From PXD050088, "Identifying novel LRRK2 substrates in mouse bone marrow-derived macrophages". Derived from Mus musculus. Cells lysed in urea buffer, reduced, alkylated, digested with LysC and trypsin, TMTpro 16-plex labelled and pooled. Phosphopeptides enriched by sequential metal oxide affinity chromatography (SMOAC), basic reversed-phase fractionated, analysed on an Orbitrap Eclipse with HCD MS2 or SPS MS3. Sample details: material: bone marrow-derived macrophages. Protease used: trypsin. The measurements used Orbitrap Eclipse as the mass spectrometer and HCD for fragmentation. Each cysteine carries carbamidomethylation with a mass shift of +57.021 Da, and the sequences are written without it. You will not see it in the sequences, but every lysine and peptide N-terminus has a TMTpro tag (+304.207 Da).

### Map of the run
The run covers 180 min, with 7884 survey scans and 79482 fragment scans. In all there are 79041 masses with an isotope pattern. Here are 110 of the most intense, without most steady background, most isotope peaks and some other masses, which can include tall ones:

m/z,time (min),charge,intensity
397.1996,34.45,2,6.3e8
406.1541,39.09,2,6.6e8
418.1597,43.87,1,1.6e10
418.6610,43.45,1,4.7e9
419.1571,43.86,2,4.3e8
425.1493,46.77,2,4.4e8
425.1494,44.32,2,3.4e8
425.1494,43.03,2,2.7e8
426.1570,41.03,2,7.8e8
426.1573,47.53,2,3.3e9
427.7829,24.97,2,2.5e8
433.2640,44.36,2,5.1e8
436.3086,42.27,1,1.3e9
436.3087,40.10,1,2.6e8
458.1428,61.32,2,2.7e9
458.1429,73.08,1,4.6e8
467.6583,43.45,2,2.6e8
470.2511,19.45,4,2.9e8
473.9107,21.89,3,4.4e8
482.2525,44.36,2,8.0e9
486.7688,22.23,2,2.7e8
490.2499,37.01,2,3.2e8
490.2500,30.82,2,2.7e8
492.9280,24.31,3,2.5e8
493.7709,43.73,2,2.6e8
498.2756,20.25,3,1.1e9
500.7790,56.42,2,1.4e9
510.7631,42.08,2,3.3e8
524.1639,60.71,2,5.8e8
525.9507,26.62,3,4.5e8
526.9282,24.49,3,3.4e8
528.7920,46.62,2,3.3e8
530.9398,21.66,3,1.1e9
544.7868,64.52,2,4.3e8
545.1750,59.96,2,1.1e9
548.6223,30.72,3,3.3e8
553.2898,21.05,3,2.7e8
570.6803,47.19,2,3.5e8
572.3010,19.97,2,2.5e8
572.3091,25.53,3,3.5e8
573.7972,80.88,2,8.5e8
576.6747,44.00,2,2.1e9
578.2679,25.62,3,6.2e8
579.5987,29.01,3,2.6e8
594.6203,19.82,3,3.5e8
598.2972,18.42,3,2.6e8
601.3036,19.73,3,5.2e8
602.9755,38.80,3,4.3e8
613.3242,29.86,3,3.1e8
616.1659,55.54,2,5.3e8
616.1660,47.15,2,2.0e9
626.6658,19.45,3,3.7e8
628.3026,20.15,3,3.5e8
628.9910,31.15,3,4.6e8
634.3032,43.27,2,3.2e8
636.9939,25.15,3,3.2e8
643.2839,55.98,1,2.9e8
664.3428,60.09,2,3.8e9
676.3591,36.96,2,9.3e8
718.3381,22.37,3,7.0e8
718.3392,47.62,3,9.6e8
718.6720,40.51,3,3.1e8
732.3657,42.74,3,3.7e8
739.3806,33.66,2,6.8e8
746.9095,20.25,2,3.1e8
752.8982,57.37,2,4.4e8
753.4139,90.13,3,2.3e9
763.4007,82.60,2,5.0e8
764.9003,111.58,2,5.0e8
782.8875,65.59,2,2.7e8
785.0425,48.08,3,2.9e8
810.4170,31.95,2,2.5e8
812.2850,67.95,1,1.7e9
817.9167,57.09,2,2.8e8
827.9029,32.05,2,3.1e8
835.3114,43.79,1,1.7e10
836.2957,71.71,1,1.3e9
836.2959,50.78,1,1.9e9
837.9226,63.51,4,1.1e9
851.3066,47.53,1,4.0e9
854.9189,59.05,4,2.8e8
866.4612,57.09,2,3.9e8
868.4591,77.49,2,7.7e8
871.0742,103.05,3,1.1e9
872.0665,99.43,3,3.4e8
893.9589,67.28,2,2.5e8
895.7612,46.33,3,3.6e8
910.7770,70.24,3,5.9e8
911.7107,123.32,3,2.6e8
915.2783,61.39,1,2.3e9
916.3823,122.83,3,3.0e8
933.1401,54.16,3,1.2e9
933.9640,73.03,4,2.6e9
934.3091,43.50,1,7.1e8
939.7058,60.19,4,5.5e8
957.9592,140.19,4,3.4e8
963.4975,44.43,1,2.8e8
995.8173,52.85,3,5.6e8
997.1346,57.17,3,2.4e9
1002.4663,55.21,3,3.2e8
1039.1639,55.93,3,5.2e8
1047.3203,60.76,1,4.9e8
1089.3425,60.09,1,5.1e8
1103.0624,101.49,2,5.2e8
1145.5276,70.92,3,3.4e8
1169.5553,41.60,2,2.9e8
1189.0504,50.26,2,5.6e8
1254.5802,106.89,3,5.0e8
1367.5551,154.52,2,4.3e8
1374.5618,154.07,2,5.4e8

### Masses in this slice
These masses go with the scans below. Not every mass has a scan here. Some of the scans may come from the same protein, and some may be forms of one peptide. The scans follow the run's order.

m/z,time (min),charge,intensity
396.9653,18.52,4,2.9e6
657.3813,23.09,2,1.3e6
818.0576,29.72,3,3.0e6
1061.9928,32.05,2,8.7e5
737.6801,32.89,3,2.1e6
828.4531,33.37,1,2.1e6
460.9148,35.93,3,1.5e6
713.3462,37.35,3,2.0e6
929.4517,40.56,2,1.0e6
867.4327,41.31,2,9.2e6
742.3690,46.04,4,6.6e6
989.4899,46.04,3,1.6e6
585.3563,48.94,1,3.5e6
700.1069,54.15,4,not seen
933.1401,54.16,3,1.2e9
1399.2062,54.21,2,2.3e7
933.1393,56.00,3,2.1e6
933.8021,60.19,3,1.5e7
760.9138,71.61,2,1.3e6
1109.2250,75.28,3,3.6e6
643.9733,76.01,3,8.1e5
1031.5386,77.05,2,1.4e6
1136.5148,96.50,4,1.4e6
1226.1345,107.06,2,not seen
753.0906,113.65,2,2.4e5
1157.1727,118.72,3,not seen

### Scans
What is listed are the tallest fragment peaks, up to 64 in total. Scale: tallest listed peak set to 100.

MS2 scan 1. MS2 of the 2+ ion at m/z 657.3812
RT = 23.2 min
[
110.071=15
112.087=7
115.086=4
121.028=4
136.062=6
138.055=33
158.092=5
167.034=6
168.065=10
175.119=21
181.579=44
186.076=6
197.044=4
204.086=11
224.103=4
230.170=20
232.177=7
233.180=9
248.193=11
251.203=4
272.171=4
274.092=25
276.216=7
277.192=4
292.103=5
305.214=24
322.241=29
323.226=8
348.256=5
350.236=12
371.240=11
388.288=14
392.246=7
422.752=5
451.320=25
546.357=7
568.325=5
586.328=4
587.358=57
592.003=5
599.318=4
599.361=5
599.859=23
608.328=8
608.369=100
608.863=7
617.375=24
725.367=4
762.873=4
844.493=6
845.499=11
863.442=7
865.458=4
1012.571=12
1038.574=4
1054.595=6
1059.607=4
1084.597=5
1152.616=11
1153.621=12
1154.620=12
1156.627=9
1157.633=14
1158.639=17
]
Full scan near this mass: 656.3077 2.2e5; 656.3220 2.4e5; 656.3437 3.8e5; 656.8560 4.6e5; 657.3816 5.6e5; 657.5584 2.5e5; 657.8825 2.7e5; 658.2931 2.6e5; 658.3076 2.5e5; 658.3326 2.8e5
Peak annotations: -
Peptide: unknown

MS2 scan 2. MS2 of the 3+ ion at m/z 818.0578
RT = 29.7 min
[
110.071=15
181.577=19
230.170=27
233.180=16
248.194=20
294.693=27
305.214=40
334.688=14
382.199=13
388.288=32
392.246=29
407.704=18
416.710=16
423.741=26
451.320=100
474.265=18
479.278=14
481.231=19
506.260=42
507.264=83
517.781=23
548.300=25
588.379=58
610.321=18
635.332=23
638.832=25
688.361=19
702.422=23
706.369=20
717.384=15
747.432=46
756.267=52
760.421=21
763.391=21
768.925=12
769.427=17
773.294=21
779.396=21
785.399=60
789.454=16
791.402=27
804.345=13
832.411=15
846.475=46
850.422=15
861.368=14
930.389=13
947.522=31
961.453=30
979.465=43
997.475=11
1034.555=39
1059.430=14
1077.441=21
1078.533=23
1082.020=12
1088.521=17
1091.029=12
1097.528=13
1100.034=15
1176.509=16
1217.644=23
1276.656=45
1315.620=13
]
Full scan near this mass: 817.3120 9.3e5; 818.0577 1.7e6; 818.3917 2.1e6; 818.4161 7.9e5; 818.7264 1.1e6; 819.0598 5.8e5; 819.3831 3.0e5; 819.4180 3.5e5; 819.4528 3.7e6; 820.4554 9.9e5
Peak annotations:
110.071 H immonium
294.693 y(2)²⁺
305.214 tag ion
392.246 b(1)
423.741 y(5)²⁺
451.320 y(1)
474.265 y(6)²⁺
479.278 b(2)
517.781 y(7)²⁺
548.300 b(3)-H3PO4
588.379 y(2)
610.321 y(9)²⁺
635.332 b(4)-H3PO4
638.832 y(10)²⁺
688.361 y(11)²⁺
702.422 y(3)
706.369 b(5)-H3PO4
763.391 b(6)-H3PO4
785.399 precursor-H3PO4³⁺
789.454 y(4)
804.345 b(5)
846.475 y(5)
850.422 b(7)-H3PO4
861.368 b(6)
930.389 b(7)-H2O
947.522 y(6)
979.465 b(8)-H3PO4
1034.555 y(7)
1059.430 b(8)-H2O
1077.441 b(8)
1078.533 b(9)-H3PO4
1176.509 b(9)
1276.656 y(10)
Peptide: SSS(+79.97)SAGSEVGGQSTGSNHK
Probability correct: 0.65
Competing matches: SSSS(+79.97)AGSEVGGQSTGSNHK [0.25]
The doubt is over which residue is modified.
From: Trinucleotide repeat-containing gene 6B protein (Tnrc6b, Q8BKI2)

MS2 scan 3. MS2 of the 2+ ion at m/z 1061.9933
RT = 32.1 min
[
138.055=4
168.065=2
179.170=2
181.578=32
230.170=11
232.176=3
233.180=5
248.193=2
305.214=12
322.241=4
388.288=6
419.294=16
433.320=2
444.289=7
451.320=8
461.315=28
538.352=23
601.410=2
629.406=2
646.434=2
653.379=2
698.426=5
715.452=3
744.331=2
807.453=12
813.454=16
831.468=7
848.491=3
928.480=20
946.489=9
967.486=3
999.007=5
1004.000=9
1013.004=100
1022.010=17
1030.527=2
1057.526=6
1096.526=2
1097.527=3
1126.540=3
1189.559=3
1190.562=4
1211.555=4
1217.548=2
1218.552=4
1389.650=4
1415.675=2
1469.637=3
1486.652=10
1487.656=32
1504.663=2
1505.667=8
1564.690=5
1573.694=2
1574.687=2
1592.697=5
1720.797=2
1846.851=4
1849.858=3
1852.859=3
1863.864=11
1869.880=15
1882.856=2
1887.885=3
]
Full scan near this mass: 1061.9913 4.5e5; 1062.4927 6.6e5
Peak annotations:
305.214 tag ion
433.320 a(1)
451.320 y(1)
461.315 b(1)
538.352 y(2)
601.410 a(3)
629.406 b(3)
653.379 y(3)
698.426 b(4)-H3PO4
807.453 y(5)
813.454 b(5)-H3PO4
928.480 b(6)-H3PO4
967.486 y(6)
1057.526 b(7)-H3PO4
1096.526 y(7)
1097.527 y(7) iso1
1211.555 y(8)
1217.548 b(8)-H3PO4
1218.552 b(8)-H3PO4 iso1
1486.652 b(11)-H3PO4
1487.656 b(11)-H3PO4 iso1
1573.694 b(12)-H3PO4
1574.687 b(12)-H3PO4 iso1
Peptide: RPAS(+79.97)DDECPGDSK via the M+1 peak
Probability correct: 0.90
From: E3 ubiquitin-protein ligase UHRF2 (Uhrf2, Q7TMI3)

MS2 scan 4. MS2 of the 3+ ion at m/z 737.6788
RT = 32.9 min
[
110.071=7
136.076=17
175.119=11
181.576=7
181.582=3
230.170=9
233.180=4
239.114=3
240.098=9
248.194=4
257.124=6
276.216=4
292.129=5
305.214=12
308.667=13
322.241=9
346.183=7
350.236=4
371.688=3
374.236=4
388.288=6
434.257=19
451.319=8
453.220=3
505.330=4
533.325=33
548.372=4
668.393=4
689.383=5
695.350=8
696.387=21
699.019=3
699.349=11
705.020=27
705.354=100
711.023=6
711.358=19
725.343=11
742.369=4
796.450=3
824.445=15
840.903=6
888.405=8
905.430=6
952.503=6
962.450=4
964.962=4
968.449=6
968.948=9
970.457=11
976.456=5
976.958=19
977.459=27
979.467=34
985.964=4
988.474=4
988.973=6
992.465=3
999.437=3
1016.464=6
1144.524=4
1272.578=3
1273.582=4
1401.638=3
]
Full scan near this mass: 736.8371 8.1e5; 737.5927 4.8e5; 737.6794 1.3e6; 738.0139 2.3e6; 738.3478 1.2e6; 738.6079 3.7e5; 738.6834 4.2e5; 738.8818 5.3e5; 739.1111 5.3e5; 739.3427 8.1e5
Peak annotations:
136.076 Y immonium
175.119 y(1)
305.214 tag ion
308.667 y(6)²⁺
346.183 y(3)
371.688 y(8)-H3PO4²⁺
434.257 b(1)
453.220 y(9)-H3PO4²⁺
505.330 a(2)
533.325 b(2)
668.393 a(3)
696.387 b(3)
705.020 precursor-H3PO4³⁺
742.369 y(8)-H3PO4
796.450 a(4)
824.445 b(4)
905.430 y(9)-H3PO4
952.503 b(5)
Peptide: EVYQQQQYGS(+79.97)GGRGNR
Probability correct: 0.99
From: Heterogeneous nuclear ribonucleoprotein A/B (Hnrnpab, Q99020)

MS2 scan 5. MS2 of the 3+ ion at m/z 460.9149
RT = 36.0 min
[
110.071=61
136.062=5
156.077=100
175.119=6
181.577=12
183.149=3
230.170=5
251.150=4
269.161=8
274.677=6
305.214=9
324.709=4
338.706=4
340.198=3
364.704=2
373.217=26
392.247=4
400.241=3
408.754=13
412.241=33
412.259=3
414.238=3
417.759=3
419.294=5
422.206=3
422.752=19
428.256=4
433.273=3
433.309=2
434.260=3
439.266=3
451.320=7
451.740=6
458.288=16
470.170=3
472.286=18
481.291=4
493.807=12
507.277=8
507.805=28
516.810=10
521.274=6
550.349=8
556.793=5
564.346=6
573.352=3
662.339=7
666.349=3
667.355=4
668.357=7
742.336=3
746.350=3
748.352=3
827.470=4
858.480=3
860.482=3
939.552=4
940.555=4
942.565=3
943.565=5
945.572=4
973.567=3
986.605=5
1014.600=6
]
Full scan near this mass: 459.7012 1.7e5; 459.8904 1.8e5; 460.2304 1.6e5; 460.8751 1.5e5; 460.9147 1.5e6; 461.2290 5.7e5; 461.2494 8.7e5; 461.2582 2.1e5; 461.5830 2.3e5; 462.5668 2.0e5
Peak annotations:
110.071 H immonium
156.077 y(1)
251.150 y(2)-H2O
269.161 y(2)
274.677 b(2)²⁺
305.214 tag ion
338.706 b(3)²⁺
340.198 y(3)
373.217 b(4)-H3PO4²⁺
392.247 b(1)
422.206 b(4)²⁺
422.752 b(5)-H3PO4²⁺
428.256 precursor-H3PO4³⁺
439.266 y(4)
472.286 b(6)-H3PO4²⁺
507.805 b(7)-H3PO4²⁺
521.274 b(6)²⁺
556.793 b(7)²⁺
564.346 b(8)-H3PO4²⁺
943.565 b(6)-H3PO4
1014.600 b(7)-H3PO4
Peptide: SRQS(+79.97)VVALH
Probability correct: 0.99
From: Protein phosphatase Slingshot homolog 3 (Ssh3, Q8K330)

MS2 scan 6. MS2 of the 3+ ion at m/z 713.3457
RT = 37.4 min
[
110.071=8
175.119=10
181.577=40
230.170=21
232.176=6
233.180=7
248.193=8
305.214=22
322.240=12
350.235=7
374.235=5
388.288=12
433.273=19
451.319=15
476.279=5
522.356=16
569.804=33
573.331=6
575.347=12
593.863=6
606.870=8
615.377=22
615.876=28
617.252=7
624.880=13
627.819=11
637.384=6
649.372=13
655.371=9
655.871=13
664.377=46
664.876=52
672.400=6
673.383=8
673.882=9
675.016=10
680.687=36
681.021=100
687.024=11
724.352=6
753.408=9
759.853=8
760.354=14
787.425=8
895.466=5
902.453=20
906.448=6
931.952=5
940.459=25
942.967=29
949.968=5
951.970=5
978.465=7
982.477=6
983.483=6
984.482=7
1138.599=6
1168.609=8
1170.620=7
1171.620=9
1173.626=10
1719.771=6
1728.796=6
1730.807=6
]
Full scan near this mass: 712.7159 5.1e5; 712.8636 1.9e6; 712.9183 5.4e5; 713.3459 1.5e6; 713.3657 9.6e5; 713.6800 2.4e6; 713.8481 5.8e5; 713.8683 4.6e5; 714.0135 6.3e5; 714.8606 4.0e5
Peak annotations:
305.214 tag ion
433.273 b(1)
522.356 y(2)
569.804 y(7)²⁺
573.331 b(3)-H3PO4
637.384 y(3)
672.400 b(4)-H3PO4
680.687 precursor-H3PO4³⁺
759.853 b(11)-H3PO4²⁺
760.354 b(11)-H3PO4²⁺ iso1
787.425 b(5)-H3PO4
895.466 y(5)
902.453 b(6)-H3PO4
1138.599 y(7)
Peptide: QAS(+79.97)VDDSREEDKA
Probability correct: 0.99
From: Protein phosphatase Slingshot homolog 3 (Ssh3, Q8K330)

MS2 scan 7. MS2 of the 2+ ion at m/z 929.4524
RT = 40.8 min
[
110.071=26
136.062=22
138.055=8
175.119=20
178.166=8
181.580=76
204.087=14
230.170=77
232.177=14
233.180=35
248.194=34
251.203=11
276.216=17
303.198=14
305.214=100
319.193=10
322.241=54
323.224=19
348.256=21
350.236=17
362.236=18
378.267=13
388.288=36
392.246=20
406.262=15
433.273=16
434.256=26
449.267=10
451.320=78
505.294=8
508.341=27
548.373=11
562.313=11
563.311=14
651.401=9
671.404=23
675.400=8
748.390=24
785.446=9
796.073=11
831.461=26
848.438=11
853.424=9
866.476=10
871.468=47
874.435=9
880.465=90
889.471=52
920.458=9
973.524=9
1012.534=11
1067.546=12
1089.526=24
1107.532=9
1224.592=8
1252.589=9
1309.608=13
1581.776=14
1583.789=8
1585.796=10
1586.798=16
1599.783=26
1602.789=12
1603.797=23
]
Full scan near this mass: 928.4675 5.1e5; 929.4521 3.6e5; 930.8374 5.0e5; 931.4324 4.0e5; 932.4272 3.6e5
Peak annotations:
305.214 tag ion
362.236 b(1)
449.267 b(2)
451.320 y(1)
508.341 y(2)
563.311 b(4)
671.404 y(3)
748.390 b(6)
785.446 y(4)
874.435 b(8)-H3PO4
880.465 precursor-H3PO4²⁺
1012.534 y(7)-H3PO4
1089.526 b(10)-H3PO4
1252.589 b(11)-H3PO4
1309.608 b(12)-H3PO4
Peptide: GSGGGQGS(+79.97)TNYGK
Probability correct: 0.80
Competing matches: GSGGGQGST(+79.97)NYGK [0.20]
The doubt is over which residue is modified.
From: Heterogeneous nuclear ribonucleoprotein A/B (Hnrnpab, Q99020)

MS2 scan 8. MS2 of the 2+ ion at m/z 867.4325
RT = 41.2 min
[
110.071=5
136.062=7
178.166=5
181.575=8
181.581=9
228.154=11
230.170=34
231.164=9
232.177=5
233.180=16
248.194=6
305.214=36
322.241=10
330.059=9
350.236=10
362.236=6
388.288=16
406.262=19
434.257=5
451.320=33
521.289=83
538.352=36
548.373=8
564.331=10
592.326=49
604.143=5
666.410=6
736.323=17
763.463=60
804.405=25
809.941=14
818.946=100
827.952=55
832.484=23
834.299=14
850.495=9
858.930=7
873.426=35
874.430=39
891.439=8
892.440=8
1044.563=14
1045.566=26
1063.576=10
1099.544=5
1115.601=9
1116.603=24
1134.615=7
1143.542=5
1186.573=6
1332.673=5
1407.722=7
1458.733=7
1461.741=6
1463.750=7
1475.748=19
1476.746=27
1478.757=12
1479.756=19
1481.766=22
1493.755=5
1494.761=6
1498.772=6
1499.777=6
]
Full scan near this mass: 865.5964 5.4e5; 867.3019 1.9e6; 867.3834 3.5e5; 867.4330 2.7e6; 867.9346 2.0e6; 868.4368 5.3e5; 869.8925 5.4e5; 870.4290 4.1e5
Peak annotations:
305.214 tag ion
406.262 b(1)
451.320 y(1)
521.289 b(2)
538.352 y(2)
564.331 a(3)
592.326 b(3)
666.410 y(3)
763.463 y(4)
804.405 b(5)
832.484 y(5)-H3PO4
873.426 b(6)-H3PO4
874.430 b(6)-H3PO4 iso1
1044.563 y(7)-H3PO4
1115.601 y(8)-H3PO4
Peptide: TDAPDS(+79.97)PQSK
Probability correct: 0.99
From: Interleukin-1 receptor-associated kinase-like 2 (Irak2, Q8CFA1)

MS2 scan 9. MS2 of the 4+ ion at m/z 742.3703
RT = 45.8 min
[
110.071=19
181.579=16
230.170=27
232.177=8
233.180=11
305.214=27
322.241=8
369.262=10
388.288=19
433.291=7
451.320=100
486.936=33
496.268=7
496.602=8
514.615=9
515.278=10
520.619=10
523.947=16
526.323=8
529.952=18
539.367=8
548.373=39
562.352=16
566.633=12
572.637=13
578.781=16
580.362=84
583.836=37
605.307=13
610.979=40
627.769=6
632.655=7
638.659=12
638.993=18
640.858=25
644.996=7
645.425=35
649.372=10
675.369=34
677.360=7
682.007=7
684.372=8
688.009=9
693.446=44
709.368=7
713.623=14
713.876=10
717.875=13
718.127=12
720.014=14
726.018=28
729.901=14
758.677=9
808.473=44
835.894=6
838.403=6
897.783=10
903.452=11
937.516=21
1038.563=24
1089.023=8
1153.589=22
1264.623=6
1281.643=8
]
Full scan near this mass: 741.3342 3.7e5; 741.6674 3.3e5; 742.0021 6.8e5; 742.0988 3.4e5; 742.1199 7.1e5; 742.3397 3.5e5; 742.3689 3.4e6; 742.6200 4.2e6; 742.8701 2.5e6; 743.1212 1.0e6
Peak annotations:
110.071 H immonium
305.214 tag ion
369.262 b(1)²⁺
433.291 b(2)²⁺
451.320 y(1)
526.323 b(4)²⁺
562.352 y(2)-H2O
580.362 y(2)
583.836 b(5)²⁺
640.858 b(6)²⁺
675.369 b(7)-H3PO4²⁺
693.446 y(3)
717.875 precursor-H3PO4⁴⁺
718.127 precursor-H3PO4⁴⁺ iso1
758.677 b(14)³⁺
808.473 y(4)
937.516 y(5)
1038.563 y(6)
1153.589 y(7)
1264.623 y(8)-NH3
1281.643 y(8)
Peptide: KQGEDNS(+79.97)HTQDTEDLEK
Probability correct: 0.80
Competing matches: KQGEDNSHT(+79.97)QDTEDLEK [0.15]
The doubt is over which residue is modified.
From: Protein LYRIC (Mtdh, Q80WJ7)

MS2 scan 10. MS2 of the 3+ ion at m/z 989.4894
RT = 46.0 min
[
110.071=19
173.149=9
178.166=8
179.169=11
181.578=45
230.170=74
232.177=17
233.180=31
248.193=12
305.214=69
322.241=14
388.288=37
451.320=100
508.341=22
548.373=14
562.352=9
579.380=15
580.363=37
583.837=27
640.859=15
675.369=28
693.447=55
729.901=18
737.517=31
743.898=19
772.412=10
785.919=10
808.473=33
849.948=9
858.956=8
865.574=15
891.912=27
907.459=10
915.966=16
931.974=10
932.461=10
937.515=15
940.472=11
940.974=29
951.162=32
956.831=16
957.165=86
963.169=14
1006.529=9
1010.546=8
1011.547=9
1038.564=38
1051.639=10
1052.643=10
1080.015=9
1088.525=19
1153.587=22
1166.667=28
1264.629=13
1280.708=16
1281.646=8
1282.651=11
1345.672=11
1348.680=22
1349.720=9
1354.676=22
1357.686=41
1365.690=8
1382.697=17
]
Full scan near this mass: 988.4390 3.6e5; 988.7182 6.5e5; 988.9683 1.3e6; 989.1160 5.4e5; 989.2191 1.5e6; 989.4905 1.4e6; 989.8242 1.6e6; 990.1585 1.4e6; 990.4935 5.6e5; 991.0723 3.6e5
Peak annotations:
110.071 H immonium
305.214 tag ion
451.320 y(1)
562.352 y(2)-H2O
580.363 y(2)
583.837 b(5)²⁺
640.859 b(6)²⁺
675.369 b(7)-H3PO4²⁺
693.447 y(3)
737.517 b(1)
743.898 b(8)-H3PO4²⁺
808.473 y(4)
865.574 b(2)
915.966 b(11)-H3PO4²⁺
937.515 y(5)
956.831 precursor-H3PO4³⁺
1038.564 y(6)
1051.639 b(4)
1052.643 b(4) iso1
1088.525 b(14)-H3PO4²⁺
1153.587 y(7)
1166.667 b(5)
1264.629 y(8)-NH3
1280.708 b(6)
1281.646 y(8)
1282.651 y(8) iso1
1349.720 b(7)-H3PO4
1382.697 y(9)
Peptide: KQGEDNS(+79.97)HTQDTEDLEK
Probability correct: 0.99
From: Protein LYRIC (Mtdh, Q80WJ7)

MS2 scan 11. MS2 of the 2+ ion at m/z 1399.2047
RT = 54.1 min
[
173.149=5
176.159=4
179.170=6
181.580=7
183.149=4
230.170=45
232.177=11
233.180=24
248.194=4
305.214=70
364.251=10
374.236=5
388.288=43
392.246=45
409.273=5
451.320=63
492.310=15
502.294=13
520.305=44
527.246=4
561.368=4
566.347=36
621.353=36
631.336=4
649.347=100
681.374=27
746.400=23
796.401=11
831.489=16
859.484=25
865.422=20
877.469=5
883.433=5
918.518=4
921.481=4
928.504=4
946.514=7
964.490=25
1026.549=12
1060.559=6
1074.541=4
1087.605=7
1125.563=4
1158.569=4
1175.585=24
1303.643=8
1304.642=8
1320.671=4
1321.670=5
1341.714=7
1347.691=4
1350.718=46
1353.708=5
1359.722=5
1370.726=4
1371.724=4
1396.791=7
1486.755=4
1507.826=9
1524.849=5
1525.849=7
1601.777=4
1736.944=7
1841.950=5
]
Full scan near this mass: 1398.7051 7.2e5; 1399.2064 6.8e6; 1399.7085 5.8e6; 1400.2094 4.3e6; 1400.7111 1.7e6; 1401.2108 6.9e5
Peak annotations:
305.214 tag ion
364.251 a(1)
392.246 b(1)
451.320 y(1)
492.310 a(2)
502.294 b(2)-H2O
520.305 b(2)
527.246 internal PISND
561.368 internal QK
566.347 y(2)
621.353 a(3)
631.336 b(3)-H2O
649.347 b(3)
681.374 y(3)
746.400 b(4)
796.401 y(4)
831.489 a(5)
859.484 b(5)
865.422 y(5)-H3PO4
877.469 y(10)-H3PO4²⁺
918.518 a(6)
928.504 b(6)-H2O
946.514 b(6)
964.490 y(6)-H3PO4
1060.559 b(7)
1158.569 b(8)-NH3
1175.585 b(8)
1303.643 b(9)
1304.642 b(9) iso1
1396.791 y(7)-H3PO4
1524.849 y(8)-H3PO4
1525.849 y(8)-H3PO4 iso1
Peptide: SQEPISNDQKVS(+79.97)DDDK
Probability correct: 0.99
From: Protein LYRIC (Mtdh, Q80WJ7)

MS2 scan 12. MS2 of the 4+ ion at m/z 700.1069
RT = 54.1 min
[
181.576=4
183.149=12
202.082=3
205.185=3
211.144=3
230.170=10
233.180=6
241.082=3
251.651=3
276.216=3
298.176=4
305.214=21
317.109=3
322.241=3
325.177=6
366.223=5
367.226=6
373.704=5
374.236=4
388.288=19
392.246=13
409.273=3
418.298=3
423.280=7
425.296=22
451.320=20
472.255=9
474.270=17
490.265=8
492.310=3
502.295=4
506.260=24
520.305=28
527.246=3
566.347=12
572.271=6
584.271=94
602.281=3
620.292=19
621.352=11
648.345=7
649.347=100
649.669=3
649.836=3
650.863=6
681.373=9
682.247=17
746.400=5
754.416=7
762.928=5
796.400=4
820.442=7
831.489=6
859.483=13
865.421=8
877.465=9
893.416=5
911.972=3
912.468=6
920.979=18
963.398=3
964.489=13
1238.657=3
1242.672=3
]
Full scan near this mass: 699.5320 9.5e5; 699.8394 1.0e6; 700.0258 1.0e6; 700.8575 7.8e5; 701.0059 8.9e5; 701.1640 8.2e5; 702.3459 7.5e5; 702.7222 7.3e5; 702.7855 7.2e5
The same neutral mass as scan 11, in a different charge state and at about the same time. The peaks in common include scan 11's b(2), b(3), b(4), b(5), y(1), y(2), y(3) and y(4).
Peak annotations:
183.149 internal PI-CO
202.082 internal SN
211.144 internal PI
298.176 internal PIS
305.214 tag ion
317.109 internal SND
392.246 b(1)
451.320 y(1)
492.310 a(2)
502.295 b(2)-H2O
520.305 b(2)
527.246 internal PISND
566.347 y(2)
621.352 a(3)
649.347 b(3)
681.373 y(3)
746.400 b(4)
762.928 y(8)-H3PO4²⁺
796.400 y(4)
820.442 y(9)-H3PO4²⁺
831.489 a(5)
859.483 b(5)
865.421 y(5)-H3PO4
877.465 y(10)-H3PO4²⁺
920.979 y(11)-H3PO4²⁺
963.398 y(5)
964.489 y(6)-H3PO4
Peptide: SQEPISNDQKVS(+79.97)DDDK
Probability correct: 0.99
From: Protein LYRIC (Mtdh, Q80WJ7)

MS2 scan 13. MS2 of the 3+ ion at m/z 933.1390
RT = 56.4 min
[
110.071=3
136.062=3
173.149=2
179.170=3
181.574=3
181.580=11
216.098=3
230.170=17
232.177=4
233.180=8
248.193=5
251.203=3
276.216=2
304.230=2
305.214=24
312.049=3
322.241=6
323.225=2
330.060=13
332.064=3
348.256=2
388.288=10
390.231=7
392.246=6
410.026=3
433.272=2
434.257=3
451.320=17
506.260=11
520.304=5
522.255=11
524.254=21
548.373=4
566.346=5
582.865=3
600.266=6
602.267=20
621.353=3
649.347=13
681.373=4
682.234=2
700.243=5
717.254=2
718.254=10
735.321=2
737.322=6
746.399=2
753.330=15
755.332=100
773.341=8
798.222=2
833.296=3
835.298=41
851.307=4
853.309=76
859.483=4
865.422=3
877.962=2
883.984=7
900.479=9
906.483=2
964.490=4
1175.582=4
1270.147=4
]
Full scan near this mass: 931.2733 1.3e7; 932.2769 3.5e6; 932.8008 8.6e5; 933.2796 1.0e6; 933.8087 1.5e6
The same neutral mass as scan 11, in a different charge state, but 2 min later. The peaks in common include scan 11's b(2), b(3), b(4), b(5), b(8), y(1), y(2) and y(3).
Peak annotations:
305.214 tag ion
392.246 b(1)
451.320 y(1)
520.304 b(2)
566.346 y(2)
621.353 a(3)
649.347 b(3)
681.373 y(3)
746.399 b(4)
859.483 b(5)
865.422 y(5)-H3PO4
900.479 precursor-H3PO4³⁺
964.490 y(6)-H3PO4
1175.582 b(8)
Peptide: SQEPISNDQKVS(+79.97)DDDK
Probability correct: 0.90
From: Protein LYRIC (Mtdh, Q80WJ7)

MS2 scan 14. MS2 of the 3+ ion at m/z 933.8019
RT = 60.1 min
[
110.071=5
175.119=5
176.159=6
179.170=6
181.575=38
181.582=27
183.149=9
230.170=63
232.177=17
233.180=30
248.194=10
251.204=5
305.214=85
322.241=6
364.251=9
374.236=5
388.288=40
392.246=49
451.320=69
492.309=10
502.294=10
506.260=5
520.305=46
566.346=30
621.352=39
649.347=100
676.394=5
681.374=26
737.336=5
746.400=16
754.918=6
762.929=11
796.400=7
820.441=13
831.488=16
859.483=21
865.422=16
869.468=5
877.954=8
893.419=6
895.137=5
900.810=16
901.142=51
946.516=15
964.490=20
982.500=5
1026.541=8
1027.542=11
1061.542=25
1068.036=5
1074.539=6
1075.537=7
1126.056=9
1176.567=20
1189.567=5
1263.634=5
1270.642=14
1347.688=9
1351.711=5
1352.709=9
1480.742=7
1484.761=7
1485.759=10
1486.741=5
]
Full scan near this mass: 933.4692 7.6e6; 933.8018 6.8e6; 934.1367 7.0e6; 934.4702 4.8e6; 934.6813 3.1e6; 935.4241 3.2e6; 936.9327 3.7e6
Peak annotations:
305.214 tag ion
364.251 a(1)
392.246 b(1)
451.320 y(1)
492.309 a(2)
502.294 b(2)-H2O
520.305 b(2)
566.346 y(2)
621.352 a(3)
649.347 b(3)
676.394 internal DQK
681.374 y(3)
746.400 b(4)
762.929 y(8)-H3PO4²⁺
796.400 y(4)
820.441 y(9)-H3PO4²⁺
831.488 a(5)
859.483 b(5)
865.422 y(5)-H3PO4
946.516 b(6)
964.490 y(6)-H3PO4
Peptide: SQEPISNDQKVS(+79.97)DDDK via the M+2 peak
Probability correct: 0.75
Competing matches: SQEPIS(+79.97)N(+0.98)DQKVSDDDK via the M+1 peak [0.10]; something unlisted [0.15]
From: Protein LYRIC (Mtdh, Q80WJ7)

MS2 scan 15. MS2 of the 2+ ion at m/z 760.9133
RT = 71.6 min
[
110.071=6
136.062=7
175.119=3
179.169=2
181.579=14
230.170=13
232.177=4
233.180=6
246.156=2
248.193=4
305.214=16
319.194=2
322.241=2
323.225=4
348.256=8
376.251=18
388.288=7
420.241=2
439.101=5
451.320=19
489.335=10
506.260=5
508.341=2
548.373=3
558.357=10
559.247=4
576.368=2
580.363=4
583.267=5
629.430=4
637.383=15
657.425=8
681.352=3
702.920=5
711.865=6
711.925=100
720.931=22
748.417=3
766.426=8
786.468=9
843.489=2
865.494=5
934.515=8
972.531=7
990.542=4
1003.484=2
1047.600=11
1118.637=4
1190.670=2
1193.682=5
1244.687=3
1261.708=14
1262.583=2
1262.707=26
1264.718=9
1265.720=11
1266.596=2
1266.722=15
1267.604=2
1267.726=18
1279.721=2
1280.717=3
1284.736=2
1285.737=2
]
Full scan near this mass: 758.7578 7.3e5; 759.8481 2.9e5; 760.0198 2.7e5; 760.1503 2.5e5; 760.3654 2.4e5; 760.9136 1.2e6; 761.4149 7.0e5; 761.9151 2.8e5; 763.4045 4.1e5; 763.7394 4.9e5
Peak annotations:
305.214 tag ion
348.256 a(1)
376.251 b(1)
451.320 y(1)
489.335 b(2)
558.357 b(3)-H3PO4
580.363 y(2)
637.383 y(3)
657.425 b(4)-H3PO4
711.925 precursor-H3PO4²⁺
748.417 y(4)-H2O
766.426 y(4)
786.468 b(5)-H3PO4
843.489 b(6)-H3PO4
865.494 y(5)
934.515 y(6)-H3PO4
972.531 b(7)-H3PO4
1047.600 y(7)-H3PO4
Peptide: ALS(+79.97)VEGEK
Probability correct: 0.99
From: DmX-like protein 1 (Dmxl1, Q6PNC0)

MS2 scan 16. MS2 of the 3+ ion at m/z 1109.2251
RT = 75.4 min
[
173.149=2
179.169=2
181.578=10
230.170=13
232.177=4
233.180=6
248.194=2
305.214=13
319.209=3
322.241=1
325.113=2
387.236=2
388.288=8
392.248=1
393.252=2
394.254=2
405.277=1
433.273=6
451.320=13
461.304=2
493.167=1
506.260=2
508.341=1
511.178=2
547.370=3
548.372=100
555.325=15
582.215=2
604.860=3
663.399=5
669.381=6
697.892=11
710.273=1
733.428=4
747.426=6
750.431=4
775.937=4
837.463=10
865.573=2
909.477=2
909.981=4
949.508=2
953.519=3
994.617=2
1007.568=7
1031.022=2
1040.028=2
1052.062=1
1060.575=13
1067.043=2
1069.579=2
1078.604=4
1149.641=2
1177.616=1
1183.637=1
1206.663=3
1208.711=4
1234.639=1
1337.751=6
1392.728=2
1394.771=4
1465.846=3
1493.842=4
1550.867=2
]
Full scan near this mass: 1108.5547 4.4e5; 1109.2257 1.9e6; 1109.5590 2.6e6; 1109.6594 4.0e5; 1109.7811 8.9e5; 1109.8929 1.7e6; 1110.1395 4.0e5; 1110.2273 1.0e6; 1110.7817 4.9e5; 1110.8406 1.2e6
Peak annotations:
305.214 tag ion
405.277 a(1)
433.273 b(1)
451.320 y(1)
548.372 y(2)
555.325 b(4)²⁺
604.860 b(5)²⁺
663.399 y(3)
669.381 b(6)²⁺
697.892 b(7)²⁺
747.426 b(8)²⁺
750.431 y(4)
775.937 b(9)²⁺
837.463 y(5)
865.573 b(2)
994.617 b(3)
1007.568 y(7)
1040.028 b(15)-H3PO4²⁺
1078.604 y(8)
1149.641 y(9)
1206.663 y(10)
1208.711 b(5)
1337.751 b(6)
1392.728 y(12)
1394.771 b(7)
1465.846 a(8)
1493.842 b(8)
1550.867 b(9)
Peptide: QKEDVEGVGTS(+79.97)DGEGAAGLSSDPK
Probability correct: 0.65
Competing matches: QKEDVEGVGT(+79.97)SDGEGAAGLSSDPK [0.30]
The doubt is over which residue is modified.
From: Anaphase-promoting complex subunit CDC26 (Cdc26, Q99JP4)

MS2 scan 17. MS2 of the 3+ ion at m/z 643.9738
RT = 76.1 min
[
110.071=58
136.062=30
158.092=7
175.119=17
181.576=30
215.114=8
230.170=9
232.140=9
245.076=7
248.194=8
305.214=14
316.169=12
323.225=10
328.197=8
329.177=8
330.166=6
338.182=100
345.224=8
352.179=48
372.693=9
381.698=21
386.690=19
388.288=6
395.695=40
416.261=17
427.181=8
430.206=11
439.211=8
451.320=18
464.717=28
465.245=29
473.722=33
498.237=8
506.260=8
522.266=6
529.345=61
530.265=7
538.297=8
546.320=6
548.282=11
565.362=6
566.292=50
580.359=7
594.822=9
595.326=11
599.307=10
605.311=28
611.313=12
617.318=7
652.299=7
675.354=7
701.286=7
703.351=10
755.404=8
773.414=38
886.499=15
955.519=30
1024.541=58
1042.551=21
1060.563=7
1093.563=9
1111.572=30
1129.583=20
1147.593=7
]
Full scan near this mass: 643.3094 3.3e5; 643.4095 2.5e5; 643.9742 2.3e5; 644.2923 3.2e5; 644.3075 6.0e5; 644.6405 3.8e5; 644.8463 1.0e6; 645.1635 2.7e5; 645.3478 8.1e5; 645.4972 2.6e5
Peak annotations:
110.071 H immonium
158.092 y(1)-NH3
175.119 y(1)
215.114 y(2)-NH3
232.140 y(2)
245.076 internal ED
305.214 tag ion
328.197 y(3)-NH3
345.224 y(3)
352.179 b(3)²⁺
386.690 b(4)-H2O²⁺
395.695 b(4)²⁺
416.261 y(4)
430.206 b(5)-H2O²⁺
439.211 b(5)²⁺
465.245 b(1)
473.722 b(6)-H3PO4²⁺
529.345 y(5)
530.265 b(7)-H3PO4²⁺
538.297 a(2)
548.282 b(2)-H2O
566.292 b(2)
611.313 precursor-H3PO4³⁺
652.299 b(9)-H3PO4²⁺
675.354 a(3)
701.286 b(9)²⁺
703.351 b(3)
755.404 y(7)-H2O
773.414 y(7)
886.499 y(8)
955.519 y(9)-H3PO4
1042.551 y(10)-H3PO4
1129.583 y(11)-H3PO4
Peptide: CTHSSS(+79.97)IEDLALGR
Probability correct: 0.70
Competing matches: CTHS(+79.97)SSIEDLALGR [0.15]; CTHSS(+79.97)SIEDLALGR [0.10]
The doubt is over which residue is modified.
From: Glycoprotein-N-acetylgalactosamine 3-beta-galactosyltransferase 1 (C1galt1, Q9JJ06)

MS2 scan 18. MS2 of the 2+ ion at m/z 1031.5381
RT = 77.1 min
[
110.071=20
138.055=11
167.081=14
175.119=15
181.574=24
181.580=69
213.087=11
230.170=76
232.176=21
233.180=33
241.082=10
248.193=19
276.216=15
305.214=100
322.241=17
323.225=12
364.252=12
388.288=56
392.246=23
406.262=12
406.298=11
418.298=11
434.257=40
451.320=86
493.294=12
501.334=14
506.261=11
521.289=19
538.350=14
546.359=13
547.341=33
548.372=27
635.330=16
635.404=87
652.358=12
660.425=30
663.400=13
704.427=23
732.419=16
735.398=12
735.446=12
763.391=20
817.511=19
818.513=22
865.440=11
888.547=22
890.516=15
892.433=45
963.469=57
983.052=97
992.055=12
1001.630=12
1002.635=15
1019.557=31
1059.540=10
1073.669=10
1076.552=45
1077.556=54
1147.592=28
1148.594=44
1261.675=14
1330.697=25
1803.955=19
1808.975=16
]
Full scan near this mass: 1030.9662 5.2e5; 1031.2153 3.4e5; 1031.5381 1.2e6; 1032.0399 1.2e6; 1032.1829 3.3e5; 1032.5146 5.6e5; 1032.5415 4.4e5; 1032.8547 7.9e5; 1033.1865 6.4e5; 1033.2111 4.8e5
Peak annotations:
305.214 tag ion
364.252 a(1)
392.246 b(1)
451.320 y(1)
493.294 a(2)
521.289 b(2)
538.350 y(2)
635.330 b(3)
635.404 y(3)
704.427 y(4)-H3PO4
735.398 a(4)
763.391 b(4)
817.511 y(5)-H3PO4
888.547 y(6)-H3PO4
892.433 b(5)
963.469 b(6)
1001.630 y(7)-H3PO4
1002.635 y(7)-H3PO4 iso1
1076.552 b(7)
1077.556 b(7) iso1
1147.592 b(8)
Peptide: SENQEALAIS(+79.97)PSK
Probability correct: 0.99
From: Putative Polycomb group protein ASXL2 (Asxl2, Q8BZ32)

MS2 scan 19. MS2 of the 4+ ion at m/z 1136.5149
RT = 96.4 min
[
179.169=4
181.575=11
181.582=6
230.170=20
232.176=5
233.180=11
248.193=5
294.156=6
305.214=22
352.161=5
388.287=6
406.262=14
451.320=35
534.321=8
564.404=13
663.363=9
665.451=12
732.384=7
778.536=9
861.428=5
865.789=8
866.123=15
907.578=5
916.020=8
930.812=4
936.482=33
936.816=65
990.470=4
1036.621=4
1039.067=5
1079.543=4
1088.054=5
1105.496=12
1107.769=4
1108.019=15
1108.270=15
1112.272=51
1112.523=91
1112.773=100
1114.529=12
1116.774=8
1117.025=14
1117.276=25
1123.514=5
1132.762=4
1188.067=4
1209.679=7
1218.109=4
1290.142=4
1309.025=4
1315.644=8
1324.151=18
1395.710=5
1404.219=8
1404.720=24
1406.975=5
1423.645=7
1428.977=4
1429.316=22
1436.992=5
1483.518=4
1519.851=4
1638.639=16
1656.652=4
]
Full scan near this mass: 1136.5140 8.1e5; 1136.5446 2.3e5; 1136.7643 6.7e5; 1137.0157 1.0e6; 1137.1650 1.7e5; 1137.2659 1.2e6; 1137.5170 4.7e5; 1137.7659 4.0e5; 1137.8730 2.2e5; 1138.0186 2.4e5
Peak annotations:
305.214 tag ion
406.262 b(1)
451.320 y(1)
534.321 b(2)
564.404 y(2)
663.363 b(3)
665.451 y(3)
732.384 b(4)-H3PO4
778.536 y(4)
861.428 b(5)-H3PO4
865.789 y(21)³⁺
866.123 y(21)³⁺ iso1
907.578 y(5)
936.482 y(23)³⁺
936.816 y(23)³⁺ iso1
990.470 b(6)-H3PO4
1036.621 y(6)
1105.496 b(7)-H3PO4
1395.710 y(23)-NH3²⁺
1404.219 y(23)²⁺
1404.720 y(23)²⁺ iso1
1519.851 y(11)
1638.639 b(11)-H3PO4
Peptide: TQES(+79.97)EEDCEEDPDRYACSGAPGRPSGLEEELTLK
Probability correct: 0.85
Competing matches: something unlisted [0.15]
From: Presenilin-2 (Psen2, Q61144)

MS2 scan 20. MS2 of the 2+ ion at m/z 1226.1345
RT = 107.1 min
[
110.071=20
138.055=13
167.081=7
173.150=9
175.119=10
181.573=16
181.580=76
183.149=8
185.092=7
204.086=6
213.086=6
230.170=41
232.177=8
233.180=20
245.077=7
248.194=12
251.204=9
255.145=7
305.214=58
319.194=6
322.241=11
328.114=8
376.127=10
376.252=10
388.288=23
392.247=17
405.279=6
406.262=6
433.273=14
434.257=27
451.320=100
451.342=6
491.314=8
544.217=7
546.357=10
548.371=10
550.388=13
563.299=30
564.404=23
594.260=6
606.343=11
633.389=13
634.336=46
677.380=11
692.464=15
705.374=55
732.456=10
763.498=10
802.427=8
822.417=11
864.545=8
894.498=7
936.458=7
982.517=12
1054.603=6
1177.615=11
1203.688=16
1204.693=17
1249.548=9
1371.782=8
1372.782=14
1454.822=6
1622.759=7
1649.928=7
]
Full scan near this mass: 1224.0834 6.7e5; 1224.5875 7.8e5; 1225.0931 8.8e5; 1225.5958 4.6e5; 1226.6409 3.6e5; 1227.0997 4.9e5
Peak annotations:
305.214 tag ion
328.114 internal PDD
376.127 internal PPT(+79.97)
406.262 a(1)
434.257 b(1)
451.320 y(1)
544.217 internal PPT(+79.97)PA
563.299 b(2)
564.404 y(2)
606.343 a(3)
634.336 b(3)
677.380 a(4)
692.464 y(3)
705.374 b(4)
763.498 y(4)
802.427 b(5)
982.517 b(7)-H3PO4
1203.688 y(8)
1204.693 y(8) iso1
1371.782 y(10)
1454.822 y(11)-H3PO4
Peptide: EEAAPPT(+79.97)PAPDDLAQLK
Probability correct: 0.99
From: Protein LYRIC (Mtdh, Q80WJ7)

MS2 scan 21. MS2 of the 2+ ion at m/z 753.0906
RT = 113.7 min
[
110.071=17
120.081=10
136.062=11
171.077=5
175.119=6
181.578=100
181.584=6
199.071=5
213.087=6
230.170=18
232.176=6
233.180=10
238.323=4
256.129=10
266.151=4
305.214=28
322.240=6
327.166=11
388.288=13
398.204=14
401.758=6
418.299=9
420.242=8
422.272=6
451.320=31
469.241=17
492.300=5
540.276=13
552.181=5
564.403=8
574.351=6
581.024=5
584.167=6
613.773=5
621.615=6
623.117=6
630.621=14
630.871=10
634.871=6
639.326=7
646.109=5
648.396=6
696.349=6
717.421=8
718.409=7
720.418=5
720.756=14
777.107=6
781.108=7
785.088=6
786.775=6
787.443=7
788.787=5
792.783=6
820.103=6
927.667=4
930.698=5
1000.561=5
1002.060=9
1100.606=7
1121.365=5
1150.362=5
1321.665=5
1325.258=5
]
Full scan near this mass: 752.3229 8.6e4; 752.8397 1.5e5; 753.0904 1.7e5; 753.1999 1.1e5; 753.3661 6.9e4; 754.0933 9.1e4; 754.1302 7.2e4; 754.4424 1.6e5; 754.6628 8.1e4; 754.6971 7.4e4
Peak annotations: -
Peptide: none found

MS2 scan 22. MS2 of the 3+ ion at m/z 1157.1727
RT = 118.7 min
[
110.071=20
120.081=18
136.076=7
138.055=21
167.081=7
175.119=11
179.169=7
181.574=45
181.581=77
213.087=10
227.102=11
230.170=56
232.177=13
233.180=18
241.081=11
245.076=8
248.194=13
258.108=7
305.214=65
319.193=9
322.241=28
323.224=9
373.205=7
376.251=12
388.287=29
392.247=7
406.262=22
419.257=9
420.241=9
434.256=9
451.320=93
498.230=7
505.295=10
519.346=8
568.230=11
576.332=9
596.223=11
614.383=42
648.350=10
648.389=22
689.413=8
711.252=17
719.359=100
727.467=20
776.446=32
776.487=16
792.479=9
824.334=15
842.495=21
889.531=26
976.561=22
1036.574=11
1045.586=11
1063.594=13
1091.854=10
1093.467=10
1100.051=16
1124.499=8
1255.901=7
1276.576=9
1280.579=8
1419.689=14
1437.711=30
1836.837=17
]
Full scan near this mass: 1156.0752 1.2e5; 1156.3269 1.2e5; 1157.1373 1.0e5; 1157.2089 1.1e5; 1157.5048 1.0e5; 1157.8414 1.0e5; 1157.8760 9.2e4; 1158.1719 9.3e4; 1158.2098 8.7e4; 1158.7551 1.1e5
Peak annotations:
110.071 H immonium
120.081 F immonium
136.076 Y immonium
213.087 internal DP
245.076 internal DE
258.108 internal EQ
305.214 tag ion
406.262 b(1)
451.320 y(1)
519.346 b(2)
596.223 internal PGSCGH
614.383 y(2)
648.389 b(3)
719.359 y(10)²⁺
727.467 y(3)
776.446 b(4)
842.495 y(4)
889.531 b(5)
976.561 b(6)
1036.574 y(6)
1045.586 b(7)-H2O
1063.594 b(7)
1419.689 y(10)-H2O
1437.711 y(10)
Peptide: TLEQLSSFS(+79.97)S(+79.97)DEEDPGSCGHDIYK
Probability correct: 0.90
From: Glutamine and serine-rich protein 1 (Qser1, A0A338P6K9)

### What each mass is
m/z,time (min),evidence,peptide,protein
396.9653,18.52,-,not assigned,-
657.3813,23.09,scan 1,not assigned,-
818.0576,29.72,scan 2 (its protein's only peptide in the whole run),SSS(+79.97)SAGSEVGGQSTGSNHK (site uncertain),Tnrc6b (rests on one peptide)
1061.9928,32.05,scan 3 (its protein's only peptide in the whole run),RPAS(+79.97)DDECPGDSK via the M+1 peak,Uhrf2 (rests on one peptide)
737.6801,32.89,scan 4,EVYQQQQYGS(+79.97)GGRGNR,Hnrnpab
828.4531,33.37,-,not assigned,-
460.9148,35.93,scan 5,SRQS(+79.97)VVALH,Ssh3
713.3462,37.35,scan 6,QAS(+79.97)VDDSREEDKA,Ssh3
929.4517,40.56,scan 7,GSGGGQGS(+79.97)TNYGK (site uncertain),Hnrnpab
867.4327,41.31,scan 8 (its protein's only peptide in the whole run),TDAPDS(+79.97)PQSK,Irak2 (rests on one peptide)
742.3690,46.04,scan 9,KQGEDNS(+79.97)HTQDTEDLEK (site uncertain),Mtdh
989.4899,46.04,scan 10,KQGEDNS(+79.97)HTQDTEDLEK,Mtdh
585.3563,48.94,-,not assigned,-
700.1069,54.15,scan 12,SQEPISNDQKVS(+79.97)DDDK,Mtdh
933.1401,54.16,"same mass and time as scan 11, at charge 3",SQEPISNDQKVS(+79.97)DDDK,Mtdh
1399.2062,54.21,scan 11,SQEPISNDQKVS(+79.97)DDDK,Mtdh
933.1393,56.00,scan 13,SQEPISNDQKVS(+79.97)DDDK,Mtdh
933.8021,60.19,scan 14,SQEPISNDQKVS(+79.97)DDDK via the M+2 peak (modification uncertain),Mtdh
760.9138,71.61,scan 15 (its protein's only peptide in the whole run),ALS(+79.97)VEGEK,Dmxl1 (rests on one peptide)
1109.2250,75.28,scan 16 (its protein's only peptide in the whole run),QKEDVEGVGTS(+79.97)DGEGAAGLSSDPK (site uncertain),Cdc26 (rests on one peptide)
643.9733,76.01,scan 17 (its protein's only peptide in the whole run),CTHSSS(+79.97)IEDLALGR (site uncertain),C1galt1 (rests on one peptide)
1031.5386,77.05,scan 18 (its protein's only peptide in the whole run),SENQEALAIS(+79.97)PSK,Asxl2 (rests on one peptide)
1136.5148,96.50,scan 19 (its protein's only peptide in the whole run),TQES(+79.97)EEDCEEDPDRYACSGAPGRPSGLEEELTLK,Psen2 (rests on one peptide)
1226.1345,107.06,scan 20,EEAAPPT(+79.97)PAPDDLAQLK,Mtdh
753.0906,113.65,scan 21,not assigned,-
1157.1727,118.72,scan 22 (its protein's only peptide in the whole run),TLEQLSSFS(+79.97)S(+79.97)DEEDPGSCGHDIYK,Qser1 (rests on one peptide)

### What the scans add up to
- Scans 4 and 7: 2 peptides of Heterogeneous nuclear ribonucleoprotein A/B (Hnrnpab, Q99020). These scans cover residues 238-253 and 259-271 of its 285 residues.
- Scans 5 and 6: 2 peptides of Protein phosphatase Slingshot homolog 3 (Ssh3, Q8K330). These scans cover residues 591-599 and 637-649 of its 649 residues.
- Scans 9, 10, 11, 12, 13, 14 and 20: 3 peptides of Protein LYRIC (Mtdh, Q80WJ7). These scans cover residues 90-106, 412-427 and 448-464 of its 579 residues.